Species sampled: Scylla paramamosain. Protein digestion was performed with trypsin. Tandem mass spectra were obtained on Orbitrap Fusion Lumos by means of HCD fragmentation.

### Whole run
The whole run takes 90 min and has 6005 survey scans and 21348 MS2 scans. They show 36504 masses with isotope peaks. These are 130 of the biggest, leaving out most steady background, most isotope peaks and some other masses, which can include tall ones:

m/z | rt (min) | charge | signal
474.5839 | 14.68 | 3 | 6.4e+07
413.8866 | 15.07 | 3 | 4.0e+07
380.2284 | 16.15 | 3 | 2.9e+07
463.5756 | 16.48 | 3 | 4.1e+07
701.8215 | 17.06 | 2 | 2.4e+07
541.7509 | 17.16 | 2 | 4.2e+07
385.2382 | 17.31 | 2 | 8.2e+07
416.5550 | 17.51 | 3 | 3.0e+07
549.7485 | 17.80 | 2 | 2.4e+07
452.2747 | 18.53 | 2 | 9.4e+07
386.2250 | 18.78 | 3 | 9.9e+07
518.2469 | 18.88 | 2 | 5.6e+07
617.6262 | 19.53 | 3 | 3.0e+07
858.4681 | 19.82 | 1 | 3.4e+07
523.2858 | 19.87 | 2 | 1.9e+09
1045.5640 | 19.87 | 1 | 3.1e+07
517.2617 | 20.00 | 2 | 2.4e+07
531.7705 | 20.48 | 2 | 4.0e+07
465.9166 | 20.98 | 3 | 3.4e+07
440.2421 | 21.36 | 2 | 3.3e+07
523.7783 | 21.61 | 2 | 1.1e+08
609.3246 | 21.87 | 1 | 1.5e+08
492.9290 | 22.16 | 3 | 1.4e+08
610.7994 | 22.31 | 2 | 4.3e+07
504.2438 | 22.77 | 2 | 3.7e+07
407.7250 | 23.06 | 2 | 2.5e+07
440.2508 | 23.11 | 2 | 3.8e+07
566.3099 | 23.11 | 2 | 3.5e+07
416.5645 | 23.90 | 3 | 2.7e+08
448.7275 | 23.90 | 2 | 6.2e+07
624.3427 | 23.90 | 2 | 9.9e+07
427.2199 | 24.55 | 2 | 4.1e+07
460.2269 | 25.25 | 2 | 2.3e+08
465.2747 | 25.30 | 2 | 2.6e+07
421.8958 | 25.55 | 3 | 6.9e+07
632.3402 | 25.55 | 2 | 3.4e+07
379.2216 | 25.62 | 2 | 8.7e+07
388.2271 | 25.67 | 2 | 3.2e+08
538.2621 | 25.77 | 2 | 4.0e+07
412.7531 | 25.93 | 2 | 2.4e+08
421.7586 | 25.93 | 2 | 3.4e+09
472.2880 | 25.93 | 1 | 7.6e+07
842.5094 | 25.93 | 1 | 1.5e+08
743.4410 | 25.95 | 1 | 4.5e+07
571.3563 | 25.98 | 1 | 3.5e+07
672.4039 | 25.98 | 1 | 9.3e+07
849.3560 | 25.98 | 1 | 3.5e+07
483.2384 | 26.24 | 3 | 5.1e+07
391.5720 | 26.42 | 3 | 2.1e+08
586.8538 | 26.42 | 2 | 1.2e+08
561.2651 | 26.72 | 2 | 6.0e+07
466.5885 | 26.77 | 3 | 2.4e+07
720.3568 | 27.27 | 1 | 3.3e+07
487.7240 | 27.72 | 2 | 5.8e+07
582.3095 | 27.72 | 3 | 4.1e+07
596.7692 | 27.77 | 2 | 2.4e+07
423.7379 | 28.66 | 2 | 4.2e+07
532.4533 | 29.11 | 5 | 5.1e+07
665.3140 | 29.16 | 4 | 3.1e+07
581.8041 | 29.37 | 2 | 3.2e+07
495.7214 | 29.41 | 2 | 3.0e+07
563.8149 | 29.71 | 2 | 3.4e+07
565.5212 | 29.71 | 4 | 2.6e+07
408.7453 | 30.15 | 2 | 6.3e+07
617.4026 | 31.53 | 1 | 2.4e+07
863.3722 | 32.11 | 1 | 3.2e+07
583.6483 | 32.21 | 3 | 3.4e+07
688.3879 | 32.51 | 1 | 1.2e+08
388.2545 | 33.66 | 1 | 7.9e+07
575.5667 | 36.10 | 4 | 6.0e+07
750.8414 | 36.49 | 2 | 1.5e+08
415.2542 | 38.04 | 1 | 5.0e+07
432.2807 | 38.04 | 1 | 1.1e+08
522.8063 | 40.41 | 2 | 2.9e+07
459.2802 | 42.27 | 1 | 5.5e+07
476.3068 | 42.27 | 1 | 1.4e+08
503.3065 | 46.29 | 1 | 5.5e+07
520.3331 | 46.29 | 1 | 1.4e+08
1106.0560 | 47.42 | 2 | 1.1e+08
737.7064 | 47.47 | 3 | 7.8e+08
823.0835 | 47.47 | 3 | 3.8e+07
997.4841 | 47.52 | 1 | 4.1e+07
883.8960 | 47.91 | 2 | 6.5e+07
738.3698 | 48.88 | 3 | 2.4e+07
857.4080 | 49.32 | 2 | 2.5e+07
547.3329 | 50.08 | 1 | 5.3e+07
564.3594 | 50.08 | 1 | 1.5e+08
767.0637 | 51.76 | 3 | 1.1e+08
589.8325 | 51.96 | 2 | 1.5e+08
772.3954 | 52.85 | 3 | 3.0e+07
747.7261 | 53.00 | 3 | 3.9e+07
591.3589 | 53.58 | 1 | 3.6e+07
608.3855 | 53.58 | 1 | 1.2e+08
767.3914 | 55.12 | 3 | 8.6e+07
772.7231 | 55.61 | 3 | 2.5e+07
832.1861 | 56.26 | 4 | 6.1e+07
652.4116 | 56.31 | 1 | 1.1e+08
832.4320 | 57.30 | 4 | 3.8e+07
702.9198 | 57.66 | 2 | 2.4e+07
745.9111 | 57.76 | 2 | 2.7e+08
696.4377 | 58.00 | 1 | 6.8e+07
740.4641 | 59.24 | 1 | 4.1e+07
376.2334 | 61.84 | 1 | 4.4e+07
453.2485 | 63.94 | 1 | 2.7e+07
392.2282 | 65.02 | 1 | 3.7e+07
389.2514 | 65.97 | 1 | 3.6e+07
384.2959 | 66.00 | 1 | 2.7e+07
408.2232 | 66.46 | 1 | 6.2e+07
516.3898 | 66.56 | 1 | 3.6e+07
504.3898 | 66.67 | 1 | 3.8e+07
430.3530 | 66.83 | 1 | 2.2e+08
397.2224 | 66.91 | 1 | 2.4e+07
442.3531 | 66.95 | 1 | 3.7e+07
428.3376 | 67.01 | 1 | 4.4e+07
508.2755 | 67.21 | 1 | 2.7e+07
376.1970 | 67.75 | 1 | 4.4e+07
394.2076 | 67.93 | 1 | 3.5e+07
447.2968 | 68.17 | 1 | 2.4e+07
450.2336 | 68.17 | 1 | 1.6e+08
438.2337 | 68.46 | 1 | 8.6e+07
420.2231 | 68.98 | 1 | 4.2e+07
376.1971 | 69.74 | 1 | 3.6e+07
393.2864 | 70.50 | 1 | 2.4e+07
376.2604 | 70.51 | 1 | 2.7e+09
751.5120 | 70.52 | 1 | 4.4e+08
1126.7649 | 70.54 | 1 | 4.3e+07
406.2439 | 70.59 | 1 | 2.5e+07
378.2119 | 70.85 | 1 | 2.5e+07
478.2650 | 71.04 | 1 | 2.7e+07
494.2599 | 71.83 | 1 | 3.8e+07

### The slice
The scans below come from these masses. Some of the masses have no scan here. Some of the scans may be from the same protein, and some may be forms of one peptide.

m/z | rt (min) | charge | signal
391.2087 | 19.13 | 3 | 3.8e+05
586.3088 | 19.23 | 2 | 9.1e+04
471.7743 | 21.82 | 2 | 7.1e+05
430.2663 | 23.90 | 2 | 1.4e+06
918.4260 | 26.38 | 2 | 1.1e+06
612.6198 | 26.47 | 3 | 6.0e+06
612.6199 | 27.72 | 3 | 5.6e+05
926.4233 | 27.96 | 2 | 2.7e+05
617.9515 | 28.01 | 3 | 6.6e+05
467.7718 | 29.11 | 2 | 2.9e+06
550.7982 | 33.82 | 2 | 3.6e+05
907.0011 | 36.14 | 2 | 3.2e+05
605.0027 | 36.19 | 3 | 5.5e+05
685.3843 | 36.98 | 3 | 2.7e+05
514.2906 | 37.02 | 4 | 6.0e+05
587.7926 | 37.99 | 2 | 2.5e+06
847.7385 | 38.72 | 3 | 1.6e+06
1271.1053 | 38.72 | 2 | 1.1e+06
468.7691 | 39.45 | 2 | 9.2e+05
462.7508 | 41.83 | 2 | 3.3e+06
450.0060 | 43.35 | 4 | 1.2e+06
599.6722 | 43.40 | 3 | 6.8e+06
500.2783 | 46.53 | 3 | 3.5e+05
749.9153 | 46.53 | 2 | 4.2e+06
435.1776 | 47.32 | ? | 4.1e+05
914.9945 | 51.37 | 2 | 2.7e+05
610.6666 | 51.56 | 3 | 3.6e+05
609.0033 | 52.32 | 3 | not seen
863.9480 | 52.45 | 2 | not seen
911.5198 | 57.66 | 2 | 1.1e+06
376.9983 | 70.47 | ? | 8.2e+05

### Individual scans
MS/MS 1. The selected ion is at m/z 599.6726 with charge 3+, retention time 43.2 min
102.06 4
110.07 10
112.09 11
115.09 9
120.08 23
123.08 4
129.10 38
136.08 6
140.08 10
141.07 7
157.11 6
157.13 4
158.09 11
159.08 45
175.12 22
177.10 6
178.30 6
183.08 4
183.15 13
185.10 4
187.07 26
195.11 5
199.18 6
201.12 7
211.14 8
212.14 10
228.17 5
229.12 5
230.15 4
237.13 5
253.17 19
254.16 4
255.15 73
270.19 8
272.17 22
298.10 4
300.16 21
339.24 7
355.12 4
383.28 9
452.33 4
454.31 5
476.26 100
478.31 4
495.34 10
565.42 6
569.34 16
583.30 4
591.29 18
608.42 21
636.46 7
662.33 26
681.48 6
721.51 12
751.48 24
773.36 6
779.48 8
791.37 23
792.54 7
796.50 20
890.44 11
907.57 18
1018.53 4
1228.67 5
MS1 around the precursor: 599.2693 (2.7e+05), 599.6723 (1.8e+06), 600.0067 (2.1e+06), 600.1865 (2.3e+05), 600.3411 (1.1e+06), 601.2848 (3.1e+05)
Hits:
1) DALIRPIKVEADGFPR [99%]
Protein: Alpha-2-macroglobulin (a2m, S6DEP8)
Peak identities: y1 (175.12); y2 (272.17); y4 (476.26); y5 (591.29); y6 (662.33); y7 (791.37); y8 (890.44); y9 (1018.53); y11 (1228.67); b2 (187.07); b3 (300.16); b5 (569.34); b7 (779.48); b8 (907.57); y1-H2O (157.11); y1-NH3 (158.09); y2-H2O (254.16); y2-NH3 (255.15); y7-H2O (773.36); a2 (159.08); a7 (751.48); PI-CO internal (183.15); VE-CO internal (201.12); PI internal (211.14); KV internal (228.17); VE internal (229.12); IR internal (270.19); PIK internal (339.24); LIR internal (383.28); ALIR internal (454.31); RPIK internal (495.34); imm(E) (102.06); imm(R-NH3) (112.09); imm(F) (120.08)

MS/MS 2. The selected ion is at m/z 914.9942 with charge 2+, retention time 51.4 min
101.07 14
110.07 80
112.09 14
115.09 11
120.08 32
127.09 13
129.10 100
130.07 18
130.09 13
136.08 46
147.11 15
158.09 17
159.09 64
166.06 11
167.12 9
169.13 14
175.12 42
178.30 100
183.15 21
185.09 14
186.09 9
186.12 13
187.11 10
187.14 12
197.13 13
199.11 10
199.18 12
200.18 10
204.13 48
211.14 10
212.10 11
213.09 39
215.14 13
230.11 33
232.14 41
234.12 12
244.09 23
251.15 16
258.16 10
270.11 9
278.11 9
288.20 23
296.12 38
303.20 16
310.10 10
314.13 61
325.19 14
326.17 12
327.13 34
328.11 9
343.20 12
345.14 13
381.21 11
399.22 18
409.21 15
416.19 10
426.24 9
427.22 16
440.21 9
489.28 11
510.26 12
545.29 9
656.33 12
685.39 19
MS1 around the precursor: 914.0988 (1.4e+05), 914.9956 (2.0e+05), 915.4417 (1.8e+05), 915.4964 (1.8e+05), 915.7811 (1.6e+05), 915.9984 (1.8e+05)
Hits:
1) KVDQTLPDTITQWVGK [90%]
Protein: Alpha-2-macroglobulin (a2m, S6DEP8)
Peak identities: y1 (147.11); y2 (204.13); y3 (303.20); y4 (489.28); b3 (343.20); b6 (685.39); y1-H2O (129.10); y1-NH3 (130.09); y2-H2O (186.12); y2-NH3 (187.11); b2-NH3 (211.14); b3-H2O (325.19); b3-NH3 (326.17); a2 (200.18); imm(Q) (101.07); imm(W) (159.09)

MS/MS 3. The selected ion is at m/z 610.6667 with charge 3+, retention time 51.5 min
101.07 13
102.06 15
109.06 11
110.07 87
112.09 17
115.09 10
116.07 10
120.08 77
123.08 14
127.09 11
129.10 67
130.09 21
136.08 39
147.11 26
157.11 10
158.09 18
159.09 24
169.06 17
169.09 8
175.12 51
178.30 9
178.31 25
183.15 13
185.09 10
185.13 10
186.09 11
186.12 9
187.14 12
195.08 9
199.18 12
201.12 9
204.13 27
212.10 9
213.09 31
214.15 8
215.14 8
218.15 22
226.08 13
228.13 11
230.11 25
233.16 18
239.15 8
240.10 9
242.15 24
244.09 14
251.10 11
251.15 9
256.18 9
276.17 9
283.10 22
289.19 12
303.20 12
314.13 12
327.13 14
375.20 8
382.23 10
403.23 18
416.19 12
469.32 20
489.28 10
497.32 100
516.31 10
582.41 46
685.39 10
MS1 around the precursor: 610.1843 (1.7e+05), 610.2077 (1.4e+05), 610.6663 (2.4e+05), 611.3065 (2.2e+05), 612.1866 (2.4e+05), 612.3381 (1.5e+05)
Hits:
1) KVDQTLPDTITQWVGK via the M+1 peak [70%]
Protein: Alpha-2-macroglobulin (a2m, S6DEP8), if the peptide is right
Peak identities: y1 (147.11); y2 (204.13); y3 (303.20); y4 (489.28); b6 (685.39); y1-H2O (129.10); y1-NH3 (130.09); y2-H2O (186.12); imm(Q) (101.07); imm(W) (159.09)

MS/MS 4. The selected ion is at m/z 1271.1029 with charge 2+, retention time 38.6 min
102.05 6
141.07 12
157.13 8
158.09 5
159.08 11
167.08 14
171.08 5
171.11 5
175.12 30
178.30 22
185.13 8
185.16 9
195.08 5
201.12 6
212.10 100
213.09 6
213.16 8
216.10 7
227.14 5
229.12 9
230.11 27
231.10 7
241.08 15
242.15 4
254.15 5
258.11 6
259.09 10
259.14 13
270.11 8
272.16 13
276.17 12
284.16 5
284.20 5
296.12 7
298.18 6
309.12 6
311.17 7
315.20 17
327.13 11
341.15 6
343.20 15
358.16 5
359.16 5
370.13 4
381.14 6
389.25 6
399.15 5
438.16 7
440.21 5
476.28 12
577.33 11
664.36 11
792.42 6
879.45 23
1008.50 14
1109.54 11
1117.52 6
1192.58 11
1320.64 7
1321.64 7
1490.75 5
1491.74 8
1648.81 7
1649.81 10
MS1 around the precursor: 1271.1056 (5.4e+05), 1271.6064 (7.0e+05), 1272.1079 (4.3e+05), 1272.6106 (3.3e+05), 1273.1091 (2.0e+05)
Hits:
1) ASALVEEEGTGLQM(+15.99)TESQSTSITR [99%]
Protein: Alpha-2-macroglobulin (a2m, S6DEP8)
Peak identities: y1 (175.12); y2 (276.17); y3 (389.25); y4 (476.28); y5 (577.33); y6 (664.36); y7 (792.42); y8 (879.45); y9 (1008.50); y10 (1109.54); b2 (159.08); b3 (230.11); b4 (343.20); y1-NH3 (158.09); y2-NH3 (259.14); y11-CH4SO (1192.58); y12-CH4SO (1320.64); y14-CH4SO (1490.75); y16-CH4SO (1648.81); b2-H2O (141.07); b3-H2O (212.10); a4 (315.20); AL-CO internal (157.13); GL internal (171.11); AL internal (185.13); LV-CO internal (185.16); SI internal (201.12); TE-H2O internal (213.09); LV internal (213.16); SQ internal (216.10); VE internal (229.12); TE internal (231.10); EE-H2O internal (241.08); LQ internal (242.15); SAL-H2O internal (254.15); EE internal (259.09); SAL internal (272.16); ALV internal (284.20); VEE internal (358.16); imm(E) (102.05); y12-CH4SO isotope (1321.64); y16-CH4SO isotope (1649.81)

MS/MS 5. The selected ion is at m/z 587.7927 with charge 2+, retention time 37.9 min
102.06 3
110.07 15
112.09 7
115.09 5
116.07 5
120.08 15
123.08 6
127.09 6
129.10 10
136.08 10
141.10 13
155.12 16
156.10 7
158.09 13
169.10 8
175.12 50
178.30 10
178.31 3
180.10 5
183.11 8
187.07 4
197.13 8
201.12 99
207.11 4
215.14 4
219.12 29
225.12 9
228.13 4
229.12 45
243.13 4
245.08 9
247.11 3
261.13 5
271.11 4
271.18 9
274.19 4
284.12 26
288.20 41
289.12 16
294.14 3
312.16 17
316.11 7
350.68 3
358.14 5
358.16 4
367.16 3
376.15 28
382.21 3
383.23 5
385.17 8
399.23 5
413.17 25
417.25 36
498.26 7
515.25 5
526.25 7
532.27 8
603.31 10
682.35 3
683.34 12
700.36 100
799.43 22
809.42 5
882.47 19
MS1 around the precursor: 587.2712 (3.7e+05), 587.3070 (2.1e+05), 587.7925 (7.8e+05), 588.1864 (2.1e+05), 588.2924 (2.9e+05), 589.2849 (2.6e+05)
Hits:
1) DIM(+15.99)VPADELR [99%]
Protein: Alpha-2-macroglobulin (a2m, S6DEP8)
Peak identities: y1 (175.12); y2 (288.20); y3 (417.25); y4 (532.27); y5 (603.31); y6 (700.36); y6++ (350.68); y7 (799.43); b2 (229.12); b3 (376.15); y1-NH3 (158.09); y2-NH3 (271.18); y3-H2O (399.23); y4-NH3 (515.25); y6-H2O (682.35); y6-NH3 (683.34); y8-CH4SO (882.47); b3-CH4SO (312.16); b3-H2O (358.14); a2 (201.12); PA-CO internal (141.10); PA internal (169.10); AD internal (187.07); VP internal (197.13); EL-CO internal (215.14); M(+15.99)V-CO internal (219.12); EL-H2O internal (225.12); EL internal (243.13); DE internal (245.08); M(+15.99)V internal (247.11); IM(+15.99) internal (261.13); PAD internal (284.12); ADE internal (316.11); DEL internal (358.16); PADE internal (413.17); PADEL internal (526.25); imm(E) (102.06); imm(R-NH3) (112.09)

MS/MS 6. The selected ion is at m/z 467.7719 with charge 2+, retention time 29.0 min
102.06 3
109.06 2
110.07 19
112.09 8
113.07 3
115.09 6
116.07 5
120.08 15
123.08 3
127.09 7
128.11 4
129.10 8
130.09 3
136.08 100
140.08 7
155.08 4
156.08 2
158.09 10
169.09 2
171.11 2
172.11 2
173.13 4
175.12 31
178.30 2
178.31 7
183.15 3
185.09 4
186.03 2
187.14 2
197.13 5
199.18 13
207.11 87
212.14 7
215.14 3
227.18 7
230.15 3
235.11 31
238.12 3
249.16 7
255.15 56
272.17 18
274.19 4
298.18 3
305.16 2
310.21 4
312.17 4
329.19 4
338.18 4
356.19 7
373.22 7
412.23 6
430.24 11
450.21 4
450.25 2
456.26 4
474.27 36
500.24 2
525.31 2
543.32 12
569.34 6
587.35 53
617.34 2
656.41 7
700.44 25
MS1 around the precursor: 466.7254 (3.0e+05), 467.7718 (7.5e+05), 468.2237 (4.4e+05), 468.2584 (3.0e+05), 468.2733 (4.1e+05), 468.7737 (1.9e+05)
Hits:
1) AYILTTPR [99%]
Protein: Alpha-2-macroglobulin (a2m, S6DEP8)
Peak identities: y1 (175.12); y2 (272.17); y3 (373.22); y4 (474.27); y5 (587.35); y6 (700.44); b2 (235.11); y1-NH3 (158.09); y2-NH3 (255.15); y3-NH3 (356.19); y4-H2O (456.26); y5-H2O (569.34); a2 (207.11); LT-CO internal (187.14); LT-H2O internal (197.13); IL-CO internal (199.18); LT internal (215.14); IL internal (227.18); imm(R-NH3) (112.09); imm(Y) (136.08)

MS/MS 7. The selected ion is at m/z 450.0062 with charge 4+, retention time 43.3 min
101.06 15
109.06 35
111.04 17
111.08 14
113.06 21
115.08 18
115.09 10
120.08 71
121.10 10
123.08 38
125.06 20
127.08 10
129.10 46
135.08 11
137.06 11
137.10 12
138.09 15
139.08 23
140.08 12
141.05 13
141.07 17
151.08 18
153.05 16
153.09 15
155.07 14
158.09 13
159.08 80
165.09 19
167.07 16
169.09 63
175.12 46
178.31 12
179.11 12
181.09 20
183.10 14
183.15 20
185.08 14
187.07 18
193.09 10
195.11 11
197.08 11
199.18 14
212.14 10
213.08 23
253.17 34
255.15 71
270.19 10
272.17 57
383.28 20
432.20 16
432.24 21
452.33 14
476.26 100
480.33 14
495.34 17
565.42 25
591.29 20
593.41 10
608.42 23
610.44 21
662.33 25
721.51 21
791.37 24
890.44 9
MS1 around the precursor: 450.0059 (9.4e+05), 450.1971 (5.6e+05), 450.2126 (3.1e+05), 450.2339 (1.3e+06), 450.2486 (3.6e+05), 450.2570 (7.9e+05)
Same neutral mass as scan 1, in a different charge state and at about the same time. Recurring here: that scan's b2, y1, y2, y4, y5, y6, y7 and y8.
Hits:
1) DALIRPIKVEADGFPR [99%]
Protein: Alpha-2-macroglobulin (a2m, S6DEP8)
Peak identities: y1 (175.12); y2 (272.17); y4 (476.26); y5 (591.29); y6 (662.33); y7 (791.37); y8 (890.44); b2 (187.07); y1-NH3 (158.09); y2-NH3 (255.15); a2 (159.08); LIR internal (383.28); LIRP internal (480.33); RPIK internal (495.34); imm(F) (120.08)

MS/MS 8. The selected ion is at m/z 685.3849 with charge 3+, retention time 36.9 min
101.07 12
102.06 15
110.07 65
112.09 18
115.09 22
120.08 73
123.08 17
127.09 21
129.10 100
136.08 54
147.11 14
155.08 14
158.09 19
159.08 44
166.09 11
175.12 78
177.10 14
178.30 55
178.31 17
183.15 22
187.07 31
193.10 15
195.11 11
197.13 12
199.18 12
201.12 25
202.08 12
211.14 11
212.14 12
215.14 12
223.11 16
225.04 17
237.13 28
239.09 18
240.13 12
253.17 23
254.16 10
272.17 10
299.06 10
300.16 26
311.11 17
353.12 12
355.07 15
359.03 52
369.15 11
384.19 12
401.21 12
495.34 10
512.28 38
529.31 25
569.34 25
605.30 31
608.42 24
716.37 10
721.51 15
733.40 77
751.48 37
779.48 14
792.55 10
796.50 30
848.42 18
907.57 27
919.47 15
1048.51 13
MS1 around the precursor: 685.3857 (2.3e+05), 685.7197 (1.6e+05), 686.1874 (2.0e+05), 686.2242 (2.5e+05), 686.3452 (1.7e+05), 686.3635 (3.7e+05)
Against scan 1, this peptide measures about 257.14 Da heavier. Shared peaks include that scan's b2, b3, b5, b7 and b8. Shifted by that mass: that scan's y2 to 529.31 (y4 here), y4 to 733.40 (y6 here), y5 to 848.42 (y7 here), y6 to 919.47 (y8 here), y7 to 1048.51 (y9 here).
Hits:
1) DALIRPIKVEADGFPREK [99%]
Protein: Alpha-2-macroglobulin (a2m, S6DEP8)
Peak identities: y1 (147.11); y4 (529.31); y6 (733.40); y7 (848.42); y8 (919.47); y9 (1048.51); b2 (187.07); b3 (300.16); b5 (569.34); b7 (779.48); b8 (907.57); y1-H2O (129.10); y4-NH3 (512.28); y6-NH3 (716.37); a2 (159.08); a7 (751.48); RPIK internal (495.34); imm(E) (102.06); imm(R-NH3) (112.09); imm(F) (120.08)

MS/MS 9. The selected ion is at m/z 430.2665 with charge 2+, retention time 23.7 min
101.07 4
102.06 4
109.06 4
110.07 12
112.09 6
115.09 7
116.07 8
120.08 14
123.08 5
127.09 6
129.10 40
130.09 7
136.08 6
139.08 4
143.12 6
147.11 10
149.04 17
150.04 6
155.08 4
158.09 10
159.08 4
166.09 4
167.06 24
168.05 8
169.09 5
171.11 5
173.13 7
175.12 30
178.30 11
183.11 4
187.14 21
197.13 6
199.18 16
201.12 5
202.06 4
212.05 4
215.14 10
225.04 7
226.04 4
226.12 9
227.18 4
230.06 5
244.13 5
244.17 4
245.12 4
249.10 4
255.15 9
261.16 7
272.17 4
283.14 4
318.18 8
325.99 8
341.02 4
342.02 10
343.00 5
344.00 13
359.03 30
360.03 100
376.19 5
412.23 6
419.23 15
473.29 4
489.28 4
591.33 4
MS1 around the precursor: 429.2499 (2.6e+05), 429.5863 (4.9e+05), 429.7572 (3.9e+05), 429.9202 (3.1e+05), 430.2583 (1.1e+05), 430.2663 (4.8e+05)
Hits:
1) ILTITGNK [90%]
Protein: Alpha-2-macroglobulin (a2m, S6DEP8)
Peak identities: y1 (147.11); y2 (261.16); y3 (318.18); y4 (419.23); b2 (227.18); y1-H2O (129.10); y1-NH3 (130.09); y2-NH3 (244.13); a2 (199.18)

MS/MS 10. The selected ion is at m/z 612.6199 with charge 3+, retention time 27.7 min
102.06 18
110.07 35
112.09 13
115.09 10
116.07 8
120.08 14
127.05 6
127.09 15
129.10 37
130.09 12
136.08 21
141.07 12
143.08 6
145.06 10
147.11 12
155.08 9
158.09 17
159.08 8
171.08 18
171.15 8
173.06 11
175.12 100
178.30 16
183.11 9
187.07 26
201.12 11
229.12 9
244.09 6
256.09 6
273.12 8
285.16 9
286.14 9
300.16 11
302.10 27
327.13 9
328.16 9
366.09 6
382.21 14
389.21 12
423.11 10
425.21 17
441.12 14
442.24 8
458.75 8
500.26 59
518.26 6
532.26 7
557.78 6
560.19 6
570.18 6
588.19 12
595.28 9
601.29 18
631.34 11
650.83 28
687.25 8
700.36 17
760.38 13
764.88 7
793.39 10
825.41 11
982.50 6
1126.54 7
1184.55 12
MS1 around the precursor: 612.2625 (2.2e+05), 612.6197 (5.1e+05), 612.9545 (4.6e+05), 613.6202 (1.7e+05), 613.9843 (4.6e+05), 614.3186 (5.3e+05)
Hits:
1) ADGEVVSDM(+15.99)RELEVDR [99%]
Protein: Alpha-2-macroglobulin (a2m, S6DEP8)
Peak identities: y1 (175.12); y3 (389.21); y4 (518.26); y5 (631.34); y6 (760.38); y7++ (458.75); y8++ (532.26); b2 (187.07); b3 (244.09); y1-NH3 (158.09); y2-NH3 (273.12); y8-CH4SO++ (500.26); a2 (159.08); GEV internal (286.14); DGE internal (302.10); imm(E) (102.06); imm(R-NH3) (112.09)

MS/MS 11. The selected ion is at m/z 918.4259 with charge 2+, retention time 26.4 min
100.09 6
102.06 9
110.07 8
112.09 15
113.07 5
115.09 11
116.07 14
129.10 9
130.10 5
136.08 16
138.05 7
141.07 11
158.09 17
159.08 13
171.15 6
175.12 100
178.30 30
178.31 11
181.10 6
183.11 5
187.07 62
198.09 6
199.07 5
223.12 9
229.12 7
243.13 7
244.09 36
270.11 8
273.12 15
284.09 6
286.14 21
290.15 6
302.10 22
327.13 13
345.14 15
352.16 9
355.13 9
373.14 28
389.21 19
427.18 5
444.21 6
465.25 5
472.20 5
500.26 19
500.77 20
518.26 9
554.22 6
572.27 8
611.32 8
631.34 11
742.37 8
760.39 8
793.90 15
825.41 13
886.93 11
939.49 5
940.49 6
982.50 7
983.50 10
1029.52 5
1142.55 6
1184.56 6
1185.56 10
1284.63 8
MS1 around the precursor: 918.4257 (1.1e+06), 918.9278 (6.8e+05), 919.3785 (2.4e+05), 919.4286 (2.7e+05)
Same neutral mass as scan 10, in a different charge state. Recurring here: scan 10's b2, b3, y1, y3, y4, y5 and y6.
Hits:
1) ADGEVVSDM(+15.99)RELEVDR [99%]
Protein: Alpha-2-macroglobulin (a2m, S6DEP8)
Peak identities: y1 (175.12); y2 (290.15); y3 (389.21); y4 (518.26); y5 (631.34); y6 (760.39); b2 (187.07); b3 (244.09); b4 (373.14); b5 (472.20); y1-NH3 (158.09); y2-NH3 (273.12); y6-H2O (742.37); b4-H2O (355.13); a2 (159.08); a4 (345.14); a5 (444.21); EV internal (229.12); EL internal (243.13); DGE-H2O internal (284.09); GEV internal (286.14); DGE internal (302.10); imm(E) (102.06); imm(R-NH3) (112.09)

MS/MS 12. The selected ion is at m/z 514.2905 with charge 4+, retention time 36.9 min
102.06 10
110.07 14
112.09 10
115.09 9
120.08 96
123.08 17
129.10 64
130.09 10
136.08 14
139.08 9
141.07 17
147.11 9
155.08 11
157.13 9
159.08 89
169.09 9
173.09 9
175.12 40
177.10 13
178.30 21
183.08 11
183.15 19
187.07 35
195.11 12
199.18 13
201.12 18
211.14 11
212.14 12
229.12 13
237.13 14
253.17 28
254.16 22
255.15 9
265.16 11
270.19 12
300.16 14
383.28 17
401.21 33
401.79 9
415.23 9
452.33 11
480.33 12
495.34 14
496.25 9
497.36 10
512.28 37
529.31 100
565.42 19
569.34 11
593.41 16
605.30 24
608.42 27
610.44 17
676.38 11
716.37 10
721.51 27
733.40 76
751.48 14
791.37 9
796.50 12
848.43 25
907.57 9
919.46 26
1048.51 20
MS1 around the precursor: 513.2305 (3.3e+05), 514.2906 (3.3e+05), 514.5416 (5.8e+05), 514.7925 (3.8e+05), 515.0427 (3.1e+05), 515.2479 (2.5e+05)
The same neutral mass as scan 8, at another charge and at about the same time. Recurring here: that scan's b5, b8, y1, y4, y6, y7, y8 and y9.
Hits:
1) DALIRPIKVEADGFPREK [99%]
Protein: Alpha-2-macroglobulin (a2m, S6DEP8)
Peak identities: y1 (147.11); y4 (529.31); y4++ (265.16); y5 (676.38); y6 (733.40); y7 (848.43); y8 (919.46); y9 (1048.51); b2 (187.07); b3 (300.16); b5 (569.34); b8 (907.57); y1-H2O (129.10); y1-NH3 (130.09); y3-NH3 (415.23); y4-NH3 (512.28); y6-NH3 (716.37); a2 (159.08); PI-CO internal (183.15); VE-CO internal (201.12); PI internal (211.14); VE internal (229.12); RP internal (254.16); IR internal (270.19); LIR internal (383.28); LIRP internal (480.33); RPIK internal (495.34); imm(E) (102.06); imm(R-NH3) (112.09); imm(F) (120.08)

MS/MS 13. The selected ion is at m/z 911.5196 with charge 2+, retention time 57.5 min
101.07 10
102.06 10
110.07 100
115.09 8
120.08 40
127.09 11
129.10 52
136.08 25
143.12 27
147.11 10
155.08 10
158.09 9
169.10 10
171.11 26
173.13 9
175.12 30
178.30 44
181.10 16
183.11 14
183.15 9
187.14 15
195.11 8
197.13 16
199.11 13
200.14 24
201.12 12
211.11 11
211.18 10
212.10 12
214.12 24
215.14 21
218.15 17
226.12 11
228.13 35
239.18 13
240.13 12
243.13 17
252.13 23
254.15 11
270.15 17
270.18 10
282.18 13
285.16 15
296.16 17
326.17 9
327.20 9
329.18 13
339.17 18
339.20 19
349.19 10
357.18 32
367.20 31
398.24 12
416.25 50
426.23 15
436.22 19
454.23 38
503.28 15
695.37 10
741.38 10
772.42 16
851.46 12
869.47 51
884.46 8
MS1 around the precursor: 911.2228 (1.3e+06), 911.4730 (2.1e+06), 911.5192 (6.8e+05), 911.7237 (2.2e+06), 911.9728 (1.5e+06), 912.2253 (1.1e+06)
Hits:
1) GLVNLEITLPPTASPTAK [90%]
Protein: Alpha-2-macroglobulin (a2m, S6DEP8)
Peak identities: y1 (147.11); y2 (218.15); y4 (416.25); y5 (503.28); y8 (772.42); y9 (869.47); b2 (171.11); b3 (270.18); y1-H2O (129.10); y2-H2O (200.14); y2-NH3 (201.12); y4-H2O (398.24); y9-H2O (851.46); y9-H2O++ (426.23); b4-NH3 (367.20); a2 (143.12); PTA-H2O internal (252.13); PTA internal (270.15); PPT internal (296.16); LVN internal (327.20); NLE-H2O internal (339.17); NLE internal (357.18); PPTAS internal (454.23); imm(E) (102.06)

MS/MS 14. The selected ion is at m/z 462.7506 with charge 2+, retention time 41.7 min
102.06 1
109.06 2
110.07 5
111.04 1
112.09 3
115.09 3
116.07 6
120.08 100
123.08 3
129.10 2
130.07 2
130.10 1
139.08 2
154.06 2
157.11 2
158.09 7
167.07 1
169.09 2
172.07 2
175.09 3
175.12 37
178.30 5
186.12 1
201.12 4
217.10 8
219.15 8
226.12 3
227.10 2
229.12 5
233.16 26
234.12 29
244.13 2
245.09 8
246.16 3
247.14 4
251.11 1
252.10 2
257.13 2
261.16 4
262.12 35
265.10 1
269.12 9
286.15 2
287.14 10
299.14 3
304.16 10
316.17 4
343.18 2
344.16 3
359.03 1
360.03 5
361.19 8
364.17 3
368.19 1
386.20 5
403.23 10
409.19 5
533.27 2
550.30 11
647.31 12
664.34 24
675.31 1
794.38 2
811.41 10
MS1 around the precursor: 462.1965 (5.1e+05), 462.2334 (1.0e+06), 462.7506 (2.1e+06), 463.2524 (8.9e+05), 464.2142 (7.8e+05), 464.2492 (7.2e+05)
Hits:
1) LFNFVER [99%]
Protein: Alpha-2-macroglobulin (a2m, S6DEP8)
Peak identities: y1 (175.12); y2 (304.16); y3 (403.23); y4 (550.30); y5 (664.34); y6 (811.41); b2 (261.16); y1-H2O (157.11); y1-NH3 (158.09); y2-H2O (286.15); y2-NH3 (287.14); y3-NH3 (386.20); y4-NH3 (533.27); y5-NH3 (647.31); y6-NH3 (794.38); a2 (233.16); VE-CO internal (201.12); FV-CO internal (219.15); VE internal (229.12); FN-CO internal (234.12); FV internal (247.14); FN internal (262.12); NFV internal (361.19); FNF internal (409.19); imm(E) (102.06); imm(R-NH3) (112.09); imm(F) (120.08)

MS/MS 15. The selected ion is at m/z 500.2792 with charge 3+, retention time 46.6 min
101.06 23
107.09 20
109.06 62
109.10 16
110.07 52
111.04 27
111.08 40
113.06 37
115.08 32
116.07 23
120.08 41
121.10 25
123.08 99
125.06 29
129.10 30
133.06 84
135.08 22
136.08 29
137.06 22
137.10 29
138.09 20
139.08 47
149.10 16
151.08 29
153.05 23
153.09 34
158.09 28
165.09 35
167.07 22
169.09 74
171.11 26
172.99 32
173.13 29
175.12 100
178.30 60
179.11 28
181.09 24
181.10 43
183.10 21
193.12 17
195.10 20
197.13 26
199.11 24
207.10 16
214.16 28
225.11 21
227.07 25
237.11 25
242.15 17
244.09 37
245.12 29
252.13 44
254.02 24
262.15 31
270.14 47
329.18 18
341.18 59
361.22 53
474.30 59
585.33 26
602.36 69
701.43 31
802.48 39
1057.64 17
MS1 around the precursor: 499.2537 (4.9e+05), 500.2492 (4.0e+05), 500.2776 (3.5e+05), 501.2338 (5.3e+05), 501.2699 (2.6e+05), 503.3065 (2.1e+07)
Hits:
1) DQPTAAITVQIVSR [99%]
Protein: Alpha-2-macroglobulin (a2m, S6DEP8)
Peak identities: y1 (175.12); y2 (262.15); y3 (361.22); y4 (474.30); y5 (602.36); y6 (701.43); y7 (802.48); y10 (1057.64); b2 (244.09); y1-NH3 (158.09); y2-NH3 (245.12); y5-NH3 (585.33); b2-NH3 (227.07); PTA-H2O internal (252.13); PTA internal (270.14); TVQ internal (329.18); PTAA internal (341.18)

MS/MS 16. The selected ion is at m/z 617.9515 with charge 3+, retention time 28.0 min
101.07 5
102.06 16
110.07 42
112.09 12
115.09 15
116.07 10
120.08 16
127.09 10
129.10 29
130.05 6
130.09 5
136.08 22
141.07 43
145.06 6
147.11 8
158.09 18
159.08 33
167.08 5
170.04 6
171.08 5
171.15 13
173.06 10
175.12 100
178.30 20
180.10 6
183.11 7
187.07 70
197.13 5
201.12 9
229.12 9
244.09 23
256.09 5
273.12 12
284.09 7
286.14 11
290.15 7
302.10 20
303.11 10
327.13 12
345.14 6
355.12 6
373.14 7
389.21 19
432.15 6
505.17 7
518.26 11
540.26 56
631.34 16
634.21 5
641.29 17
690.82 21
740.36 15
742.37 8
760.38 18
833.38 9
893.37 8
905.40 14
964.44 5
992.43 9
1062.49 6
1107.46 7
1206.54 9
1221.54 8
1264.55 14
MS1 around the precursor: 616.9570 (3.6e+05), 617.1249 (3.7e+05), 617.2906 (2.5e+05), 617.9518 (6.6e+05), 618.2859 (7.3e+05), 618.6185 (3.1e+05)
Against scan 10, this peptide measures about 15.99 Da heavier. Recurring here: that scan's b2, b3, y1, y3, y4, y5 and y6. Shifted by that mass, divided by the ion's charge: that scan's y8++ to 540.26.
Hits:
1) ADGEVVSDM(+31.99)RELEVDR [85%]
Protein: Alpha-2-macroglobulin (a2m, S6DEP8)
Peak identities: y1 (175.12); y2 (290.15); y3 (389.21); y4 (518.26); y5 (631.34); y6 (760.38); y8++ (540.26); y10++ (641.29); y11++ (690.82); y12++ (740.36); y14++ (833.38); b2 (187.07); b3 (244.09); b4 (373.14); y1-NH3 (158.09); y2-NH3 (273.12); y6-H2O (742.37); y8-NH3 (1062.49); y10-NH3 (1264.55); b4-H2O (355.12); a2 (159.08); a4 (345.14); DG-CO internal (145.06); DG internal (173.06); EV-CO internal (201.12); EV internal (229.12); DGE-H2O internal (284.09); GEV internal (286.14); DGE internal (302.10); imm(E) (102.06); imm(R-NH3) (112.09)

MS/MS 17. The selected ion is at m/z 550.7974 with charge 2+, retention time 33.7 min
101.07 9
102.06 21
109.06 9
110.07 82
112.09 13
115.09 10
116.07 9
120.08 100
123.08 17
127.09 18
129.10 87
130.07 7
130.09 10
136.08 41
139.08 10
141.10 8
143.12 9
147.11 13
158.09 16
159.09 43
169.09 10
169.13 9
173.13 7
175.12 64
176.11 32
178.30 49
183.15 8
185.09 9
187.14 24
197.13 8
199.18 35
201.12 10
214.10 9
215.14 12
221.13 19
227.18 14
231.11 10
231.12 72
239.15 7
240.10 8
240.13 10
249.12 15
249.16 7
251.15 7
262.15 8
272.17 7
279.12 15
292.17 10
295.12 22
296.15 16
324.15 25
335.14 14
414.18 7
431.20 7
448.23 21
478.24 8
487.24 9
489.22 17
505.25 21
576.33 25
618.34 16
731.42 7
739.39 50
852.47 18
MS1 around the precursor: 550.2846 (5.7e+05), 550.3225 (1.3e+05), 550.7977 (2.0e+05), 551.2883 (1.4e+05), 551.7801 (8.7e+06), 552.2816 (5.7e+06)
Hits:
1) FTIYKWSR [99%]
Protein: Alpha-2-macroglobulin (a2m, S6DEP8)
Peak identities: y1 (175.12); y2 (262.15); y3 (448.23); y4 (576.33); y5 (739.39); y6 (852.47); b2 (249.12); y1-NH3 (158.09); y3-NH3 (431.20); b2-H2O (231.11); a2 (221.13); YKW internal (478.24); imm(R-NH3) (112.09); imm(F) (120.08); imm(Y) (136.08); imm(W) (159.09)

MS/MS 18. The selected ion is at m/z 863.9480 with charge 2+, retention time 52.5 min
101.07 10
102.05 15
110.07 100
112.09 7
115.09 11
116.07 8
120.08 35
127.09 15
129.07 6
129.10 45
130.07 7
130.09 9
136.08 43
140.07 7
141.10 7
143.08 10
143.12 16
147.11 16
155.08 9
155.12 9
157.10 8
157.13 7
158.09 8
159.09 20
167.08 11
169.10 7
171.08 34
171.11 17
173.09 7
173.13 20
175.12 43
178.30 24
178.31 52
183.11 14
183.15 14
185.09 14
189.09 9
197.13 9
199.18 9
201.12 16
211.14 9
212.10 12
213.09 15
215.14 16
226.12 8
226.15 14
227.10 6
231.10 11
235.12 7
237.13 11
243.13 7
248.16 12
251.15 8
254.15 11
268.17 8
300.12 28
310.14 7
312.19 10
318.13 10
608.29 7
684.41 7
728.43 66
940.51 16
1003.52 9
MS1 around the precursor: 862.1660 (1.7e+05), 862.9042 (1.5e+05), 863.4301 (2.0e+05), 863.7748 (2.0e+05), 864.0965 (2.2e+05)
Hits:
1) STELLAGDPDPITLER [90%]
Protein: Alpha-2-macroglobulin (a2m, S6DEP8)
Peak identities: y1 (175.12); y6 (728.43); y8 (940.51); b2 (189.09); b3 (318.13); y1-NH3 (158.09); b2-H2O (171.08); b3-H2O (300.12); PDP internal (310.14); PIT internal (312.19); imm(E) (102.05); imm(R-NH3) (112.09)

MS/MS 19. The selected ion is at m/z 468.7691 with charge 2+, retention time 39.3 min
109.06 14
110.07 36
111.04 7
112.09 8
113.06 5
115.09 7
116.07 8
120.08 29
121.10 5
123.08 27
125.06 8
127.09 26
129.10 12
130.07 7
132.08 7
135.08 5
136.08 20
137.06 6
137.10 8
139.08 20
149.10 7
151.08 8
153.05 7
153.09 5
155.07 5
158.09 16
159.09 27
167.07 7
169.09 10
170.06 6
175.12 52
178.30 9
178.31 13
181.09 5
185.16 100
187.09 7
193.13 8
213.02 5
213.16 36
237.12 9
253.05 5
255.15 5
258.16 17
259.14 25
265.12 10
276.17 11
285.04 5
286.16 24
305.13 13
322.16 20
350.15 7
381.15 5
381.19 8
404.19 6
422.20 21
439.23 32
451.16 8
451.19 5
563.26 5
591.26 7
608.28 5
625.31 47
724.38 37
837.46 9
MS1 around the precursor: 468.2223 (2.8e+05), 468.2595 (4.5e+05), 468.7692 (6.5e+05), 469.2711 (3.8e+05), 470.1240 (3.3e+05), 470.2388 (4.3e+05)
Hits:
1) VLVWYTR [99%]
Protein: Alpha-2-macroglobulin (a2m, S6DEP8)
Peak identities: y1 (175.12); y2 (276.17); y3 (439.23); y4 (625.31); y5 (724.38); y6 (837.46); b2 (213.16); y1-NH3 (158.09); y2-NH3 (259.14); y3-NH3 (422.20); y4-NH3 (608.28); a2 (185.16); YT-CO internal (237.12); VW-CO internal (258.16); YT internal (265.12); VW internal (286.16); WY-CO internal (322.16); WY internal (350.15); WYT internal (451.19); imm(R-NH3) (112.09); imm(Y) (136.08); imm(W) (159.09)

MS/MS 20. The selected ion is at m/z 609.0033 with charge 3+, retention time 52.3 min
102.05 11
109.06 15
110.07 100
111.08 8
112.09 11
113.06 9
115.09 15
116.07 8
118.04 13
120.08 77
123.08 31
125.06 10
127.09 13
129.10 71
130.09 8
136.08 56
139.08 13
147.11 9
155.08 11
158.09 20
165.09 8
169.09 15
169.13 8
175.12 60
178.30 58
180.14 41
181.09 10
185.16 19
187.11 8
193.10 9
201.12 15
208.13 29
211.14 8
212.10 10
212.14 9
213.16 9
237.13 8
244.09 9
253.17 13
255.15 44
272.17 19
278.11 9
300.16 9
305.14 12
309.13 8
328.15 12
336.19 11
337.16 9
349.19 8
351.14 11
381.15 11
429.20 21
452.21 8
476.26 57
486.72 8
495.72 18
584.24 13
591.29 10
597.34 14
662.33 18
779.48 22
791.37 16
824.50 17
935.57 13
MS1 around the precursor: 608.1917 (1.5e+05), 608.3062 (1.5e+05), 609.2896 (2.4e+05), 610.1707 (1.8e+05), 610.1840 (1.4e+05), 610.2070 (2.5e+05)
Against scan 1, the neutral mass is about 27.99 Da heavier. Shared peaks include that scan's y1, y2, y4, y5, y6 and y7. Moved by the same mass: that scan's b3 to 328.15, b5 to 597.34, b8 to 935.57.
Hits:
1) (+27.99)-DALIRPIKVEADGFPR [70%]
2) DALIRPIK(+27.99)VEADGFPR [10%]
Localization is not certain.
Protein: Alpha-2-macroglobulin (a2m, S6DEP8), if the peptide is right
Peak identities (first sequence): y1 (175.12); y2 (272.17); y4 (476.26); y5 (591.29); y6 (662.33); y7 (791.37); b3 (328.15); b5 (597.34); b8 (935.57); y1-NH3 (158.09); y2-NH3 (255.15); a3 (300.16); ADG internal (244.09); imm(E) (102.05); imm(R-NH3) (112.09); imm(F) (120.08)

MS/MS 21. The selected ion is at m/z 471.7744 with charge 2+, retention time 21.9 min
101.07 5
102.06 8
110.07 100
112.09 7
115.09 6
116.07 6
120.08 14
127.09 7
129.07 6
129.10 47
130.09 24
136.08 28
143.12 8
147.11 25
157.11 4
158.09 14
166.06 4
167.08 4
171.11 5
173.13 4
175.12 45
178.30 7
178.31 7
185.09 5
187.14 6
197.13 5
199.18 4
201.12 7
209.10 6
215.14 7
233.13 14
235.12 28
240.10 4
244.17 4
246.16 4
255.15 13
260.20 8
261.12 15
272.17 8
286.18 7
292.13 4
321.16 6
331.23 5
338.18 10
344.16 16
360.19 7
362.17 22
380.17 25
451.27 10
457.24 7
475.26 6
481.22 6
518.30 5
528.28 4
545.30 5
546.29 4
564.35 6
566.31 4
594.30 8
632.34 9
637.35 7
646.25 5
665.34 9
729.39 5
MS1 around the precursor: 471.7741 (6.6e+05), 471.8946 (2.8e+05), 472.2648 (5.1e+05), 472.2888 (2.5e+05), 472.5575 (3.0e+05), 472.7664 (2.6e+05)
Hits:
1) HPYTLALK [95%]
Protein: Alpha-2-macroglobulin (a2m, S6DEP8)
Peak identities: y1 (147.11); y2 (260.20); y3 (331.23); b2 (235.12); y1-H2O (129.10); y1-NH3 (130.09); b3-H2O (380.17); b4-H2O (481.22); b5-H2O (594.30); b6-H2O (665.34); TLA internal (286.18); PYT-H2O internal (344.16); PYT internal (362.17); PYTL internal (475.26); PYTLA internal (546.29); imm(H) (110.07); imm(Y) (136.08)

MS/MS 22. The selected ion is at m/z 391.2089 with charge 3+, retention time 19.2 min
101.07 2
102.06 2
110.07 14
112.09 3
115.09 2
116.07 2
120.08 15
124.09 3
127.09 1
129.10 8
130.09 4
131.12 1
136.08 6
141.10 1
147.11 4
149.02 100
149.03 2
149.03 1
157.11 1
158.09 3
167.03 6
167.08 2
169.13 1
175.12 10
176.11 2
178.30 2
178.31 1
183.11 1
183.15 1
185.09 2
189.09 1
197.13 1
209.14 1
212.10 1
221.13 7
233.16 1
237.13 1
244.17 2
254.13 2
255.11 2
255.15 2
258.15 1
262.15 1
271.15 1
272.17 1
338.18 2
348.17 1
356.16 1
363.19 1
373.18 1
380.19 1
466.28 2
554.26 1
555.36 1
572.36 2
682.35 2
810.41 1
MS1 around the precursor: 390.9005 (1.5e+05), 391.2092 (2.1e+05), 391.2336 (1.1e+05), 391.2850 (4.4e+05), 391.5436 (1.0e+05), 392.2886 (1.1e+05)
Hits:
1) TFIQTDRYK [98%]
Protein: Alpha-2-macroglobulin (a2m, S6DEP8)
Peak identities: y1 (147.11); y3 (466.28); y5 (682.35); y6 (810.41); y1-H2O (129.10); y1-NH3 (130.09); a2 (221.13); imm(Q) (101.07); imm(R-NH3) (112.09); imm(F) (120.08); imm(Y) (136.08)

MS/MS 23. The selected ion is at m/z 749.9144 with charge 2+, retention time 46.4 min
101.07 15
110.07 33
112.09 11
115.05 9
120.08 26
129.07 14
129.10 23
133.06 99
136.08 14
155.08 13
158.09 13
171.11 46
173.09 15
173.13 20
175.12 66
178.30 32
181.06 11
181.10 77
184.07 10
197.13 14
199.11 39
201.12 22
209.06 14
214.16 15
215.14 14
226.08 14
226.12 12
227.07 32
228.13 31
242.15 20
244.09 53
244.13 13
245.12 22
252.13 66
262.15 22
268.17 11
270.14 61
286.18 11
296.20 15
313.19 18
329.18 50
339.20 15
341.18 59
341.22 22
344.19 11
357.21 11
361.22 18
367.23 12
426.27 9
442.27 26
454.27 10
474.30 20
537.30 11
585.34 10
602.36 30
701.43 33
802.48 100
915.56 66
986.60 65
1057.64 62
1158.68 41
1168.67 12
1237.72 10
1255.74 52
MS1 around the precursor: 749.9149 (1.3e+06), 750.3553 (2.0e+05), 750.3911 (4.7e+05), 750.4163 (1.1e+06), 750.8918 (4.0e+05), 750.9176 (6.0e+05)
The same neutral mass as scan 15, at another charge and at about the same time. Shared peaks include that scan's y1, y2, y3, y4, y5, y6, y7 and y10.
Hits:
1) DQPTAAITVQIVSR [99%]
Protein: Alpha-2-macroglobulin (a2m, S6DEP8)
Peak identities: y1 (175.12); y2 (262.15); y3 (361.22); y4 (474.30); y5 (602.36); y6 (701.43); y7 (802.48); y8 (915.56); y9 (986.60); y10 (1057.64); y11 (1158.68); y12 (1255.74); b2 (244.09); y1-NH3 (158.09); y2-NH3 (245.12); y3-NH3 (344.19); y5-NH3 (585.34); y12-H2O (1237.72); b2-H2O (226.08); b2-NH3 (227.07); TA-H2O internal (155.08); PT-CO internal (171.11); TA internal (173.09); TV-CO internal (173.13); PT-H2O internal (181.10); IT-H2O internal (197.13); PT internal (199.11); TV internal (201.12); QI-CO internal (214.16); IT internal (215.14); QP internal (226.12); VQ internal (228.13); QI internal (242.15); TAA internal (244.13); PTA-H2O internal (252.13); AIT-H2O internal (268.17); PTA internal (270.14); AIT internal (286.18); TVQ internal (329.18); PTAA internal (341.18); VQI internal (341.22); TAAI internal (357.21); ITVQ internal (442.27); PTAAI internal (454.27); imm(Q) (101.07); imm(R-NH3) (112.09)

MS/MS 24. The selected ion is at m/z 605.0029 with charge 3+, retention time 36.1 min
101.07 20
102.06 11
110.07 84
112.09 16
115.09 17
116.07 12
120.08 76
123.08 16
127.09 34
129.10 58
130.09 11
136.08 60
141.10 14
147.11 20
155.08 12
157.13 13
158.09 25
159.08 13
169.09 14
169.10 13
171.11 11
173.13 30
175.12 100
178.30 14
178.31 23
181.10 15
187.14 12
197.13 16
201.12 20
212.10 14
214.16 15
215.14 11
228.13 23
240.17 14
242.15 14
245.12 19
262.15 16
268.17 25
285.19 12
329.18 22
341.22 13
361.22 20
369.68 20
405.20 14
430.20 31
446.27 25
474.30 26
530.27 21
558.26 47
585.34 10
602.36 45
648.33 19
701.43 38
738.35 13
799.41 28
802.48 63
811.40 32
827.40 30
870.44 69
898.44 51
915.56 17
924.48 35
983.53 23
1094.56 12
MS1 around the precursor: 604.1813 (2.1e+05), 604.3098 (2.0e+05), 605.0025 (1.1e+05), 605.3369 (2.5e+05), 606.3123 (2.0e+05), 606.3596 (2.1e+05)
Against scan 15, this peptide measures about 314.17 Da heavier. The peaks in common include that scan's y1, y2, y3, y4, y5, y6 and y7. Moved by the same mass: scan 15's b2 to 558.26 (b5 here).
Hits:
1) SARDQPTAAITVQIVSR [99%]
Protein: Alpha-2-macroglobulin (a2m, S6DEP8)
Peak identities: y1 (175.12); y2 (262.15); y3 (361.22); y4 (474.30); y5 (602.36); y6 (701.43); y7 (802.48); y8 (915.56); b2 (159.08); b3++ (158.09); b4 (430.20); b5 (558.26); b8 (827.40); b9 (898.44); y2-NH3 (245.12); y5-NH3 (585.34); b7-H2O (738.35); b7-H2O++ (369.68); b8-H2O++ (405.20); b11-H2O (1094.56); a5 (530.27); a8 (799.41); a9 (870.44); TVQ internal (329.18); VQI internal (341.22); imm(Q) (101.07); imm(R-NH3) (112.09)

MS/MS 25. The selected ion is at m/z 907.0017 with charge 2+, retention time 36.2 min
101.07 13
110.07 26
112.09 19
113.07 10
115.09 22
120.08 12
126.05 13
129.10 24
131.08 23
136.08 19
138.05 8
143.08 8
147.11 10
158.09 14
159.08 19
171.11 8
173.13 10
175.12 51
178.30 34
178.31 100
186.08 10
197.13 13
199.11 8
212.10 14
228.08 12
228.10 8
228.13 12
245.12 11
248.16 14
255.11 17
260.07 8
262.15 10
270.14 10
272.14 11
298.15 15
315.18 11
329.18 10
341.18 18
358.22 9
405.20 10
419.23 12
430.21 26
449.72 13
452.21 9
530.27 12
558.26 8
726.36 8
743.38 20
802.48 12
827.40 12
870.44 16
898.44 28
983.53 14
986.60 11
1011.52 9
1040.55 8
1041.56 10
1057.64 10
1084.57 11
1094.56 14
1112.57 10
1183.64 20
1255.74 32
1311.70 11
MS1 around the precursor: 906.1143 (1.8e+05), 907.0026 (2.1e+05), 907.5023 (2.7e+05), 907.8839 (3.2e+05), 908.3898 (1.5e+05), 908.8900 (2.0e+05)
The same neutral mass as scan 24, at another charge and at about the same time. Shared peaks include that scan's b2, b4, b5, b8, b9, y1, y2 and y7.
Hits:
1) SARDQPTAAITVQIVSR [99%]
Protein: Alpha-2-macroglobulin (a2m, S6DEP8)
Peak identities: y1 (175.12); y2 (262.15); y7 (802.48); y9 (986.60); y10 (1057.64); y12 (1255.74); b2 (159.08); b3 (315.18); b4 (430.21); b5 (558.26); b8 (827.40); b9 (898.44); b9++ (449.72); b10 (1011.52); b11 (1112.57); y1-NH3 (158.09); y2-NH3 (245.12); b3-NH3 (298.15); b8-H2O++ (405.20); b11-H2O (1094.56); a2 (131.08); a5 (530.27); a9 (870.44); a10 (983.53); a11 (1084.57); PTA internal (270.14); TVQ internal (329.18); PTAA internal (341.18); imm(Q) (101.07); imm(R-NH3) (112.09)

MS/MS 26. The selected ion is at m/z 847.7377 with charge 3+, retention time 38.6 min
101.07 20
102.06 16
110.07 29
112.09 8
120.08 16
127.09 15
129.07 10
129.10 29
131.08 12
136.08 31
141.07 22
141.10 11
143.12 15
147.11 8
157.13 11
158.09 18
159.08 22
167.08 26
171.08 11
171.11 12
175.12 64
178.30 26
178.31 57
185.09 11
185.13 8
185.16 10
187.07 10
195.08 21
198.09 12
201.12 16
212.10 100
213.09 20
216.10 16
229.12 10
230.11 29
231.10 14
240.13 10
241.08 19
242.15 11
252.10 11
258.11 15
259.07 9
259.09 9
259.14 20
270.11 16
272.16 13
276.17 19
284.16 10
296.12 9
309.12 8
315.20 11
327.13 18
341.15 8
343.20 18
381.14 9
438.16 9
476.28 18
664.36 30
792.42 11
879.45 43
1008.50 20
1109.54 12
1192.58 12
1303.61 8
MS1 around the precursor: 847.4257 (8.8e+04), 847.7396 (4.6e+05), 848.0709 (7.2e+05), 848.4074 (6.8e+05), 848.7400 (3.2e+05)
The same neutral mass as scan 4, at another charge and at about the same time. The peaks in common include scan 4's y1, y2, y4, y6, y7, y8, y9 and y10.
Hits:
1) ASALVEEEGTGLQM(+15.99)TESQSTSITR [90%]
Protein: Alpha-2-macroglobulin (a2m, S6DEP8)
Peak identities: y1 (175.12); y2 (276.17); y4 (476.28); y6 (664.36); y7 (792.42); y8 (879.45); y9 (1008.50); y10 (1109.54); b2 (159.08); b3 (230.11); b4 (343.20); y1-NH3 (158.09); y2-NH3 (259.14); y11-CH4SO (1192.58); b2-H2O (141.07); b3-H2O (212.10); a2 (131.08); a4 (315.20); GTG-H2O internal (198.09); GTG internal (216.10); SAL internal (272.16); imm(Q) (101.07); imm(E) (102.06); imm(R-NH3) (112.09)

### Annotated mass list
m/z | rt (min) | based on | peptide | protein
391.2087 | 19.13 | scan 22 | TFIQTDRYK | a2m
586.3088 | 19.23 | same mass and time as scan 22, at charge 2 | TFIQTDRYK | a2m
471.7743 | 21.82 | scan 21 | HPYTLALK | a2m
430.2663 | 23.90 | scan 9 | ILTITGNK | a2m
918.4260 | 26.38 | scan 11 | ADGEVVSDM(+15.99)RELEVDR | a2m
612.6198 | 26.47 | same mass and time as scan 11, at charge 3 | ADGEVVSDM(+15.99)RELEVDR | a2m
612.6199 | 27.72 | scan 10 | ADGEVVSDM(+15.99)RELEVDR | a2m
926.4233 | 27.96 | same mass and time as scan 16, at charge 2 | ADGEVVSDM(+31.99)RELEVDR | a2m
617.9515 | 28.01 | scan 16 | ADGEVVSDM(+31.99)RELEVDR | a2m
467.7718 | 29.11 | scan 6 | AYILTTPR | a2m
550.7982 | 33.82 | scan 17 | FTIYKWSR | a2m
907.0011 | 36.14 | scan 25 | SARDQPTAAITVQIVSR | a2m
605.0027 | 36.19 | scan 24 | SARDQPTAAITVQIVSR | a2m
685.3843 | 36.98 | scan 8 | DALIRPIKVEADGFPREK | a2m
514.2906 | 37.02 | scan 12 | DALIRPIKVEADGFPREK | a2m
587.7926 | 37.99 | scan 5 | DIM(+15.99)VPADELR | a2m
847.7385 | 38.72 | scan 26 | ASALVEEEGTGLQM(+15.99)TESQSTSITR | a2m
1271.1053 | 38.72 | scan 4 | ASALVEEEGTGLQM(+15.99)TESQSTSITR | a2m
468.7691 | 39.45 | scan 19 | VLVWYTR | a2m
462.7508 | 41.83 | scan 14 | LFNFVER | a2m
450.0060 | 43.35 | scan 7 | DALIRPIKVEADGFPR | a2m
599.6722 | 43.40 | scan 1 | DALIRPIKVEADGFPR | a2m
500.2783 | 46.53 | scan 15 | DQPTAAITVQIVSR | a2m
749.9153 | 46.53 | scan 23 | DQPTAAITVQIVSR | a2m
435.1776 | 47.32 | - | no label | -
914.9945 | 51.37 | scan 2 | KVDQTLPDTITQWVGK | a2m
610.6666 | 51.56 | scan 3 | KVDQTLPDTITQWVGK via the M+1 peak (uncertain) | a2m, if the peptide is right
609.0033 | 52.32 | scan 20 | (+27.99)-DALIRPIKVEADGFPR (uncertain) | a2m, if the peptide is right
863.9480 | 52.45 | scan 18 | STELLAGDPDPITLER | a2m
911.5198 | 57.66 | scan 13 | GLVNLEITLPPTASPTAK | a2m
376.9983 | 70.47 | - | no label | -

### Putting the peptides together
- Scans 1, 2, 4, 5, 6, 7, 8, 9, 10, 11, 12, 13, 14, 15, 16, 17, 18, 19, 21, 22, 23, 24, 25 and 26: 17 peptides of Alpha-2-macroglobulin (a2m, S6DEP8). These scans cover residues 25-32, 132-140, 151-158, 294-303, 314-337, 464-480, 519-559, 600-630, 787-802, 934-951 and 1185-1192 of its 1495 residues. Scans 3 and 20 may belong here too.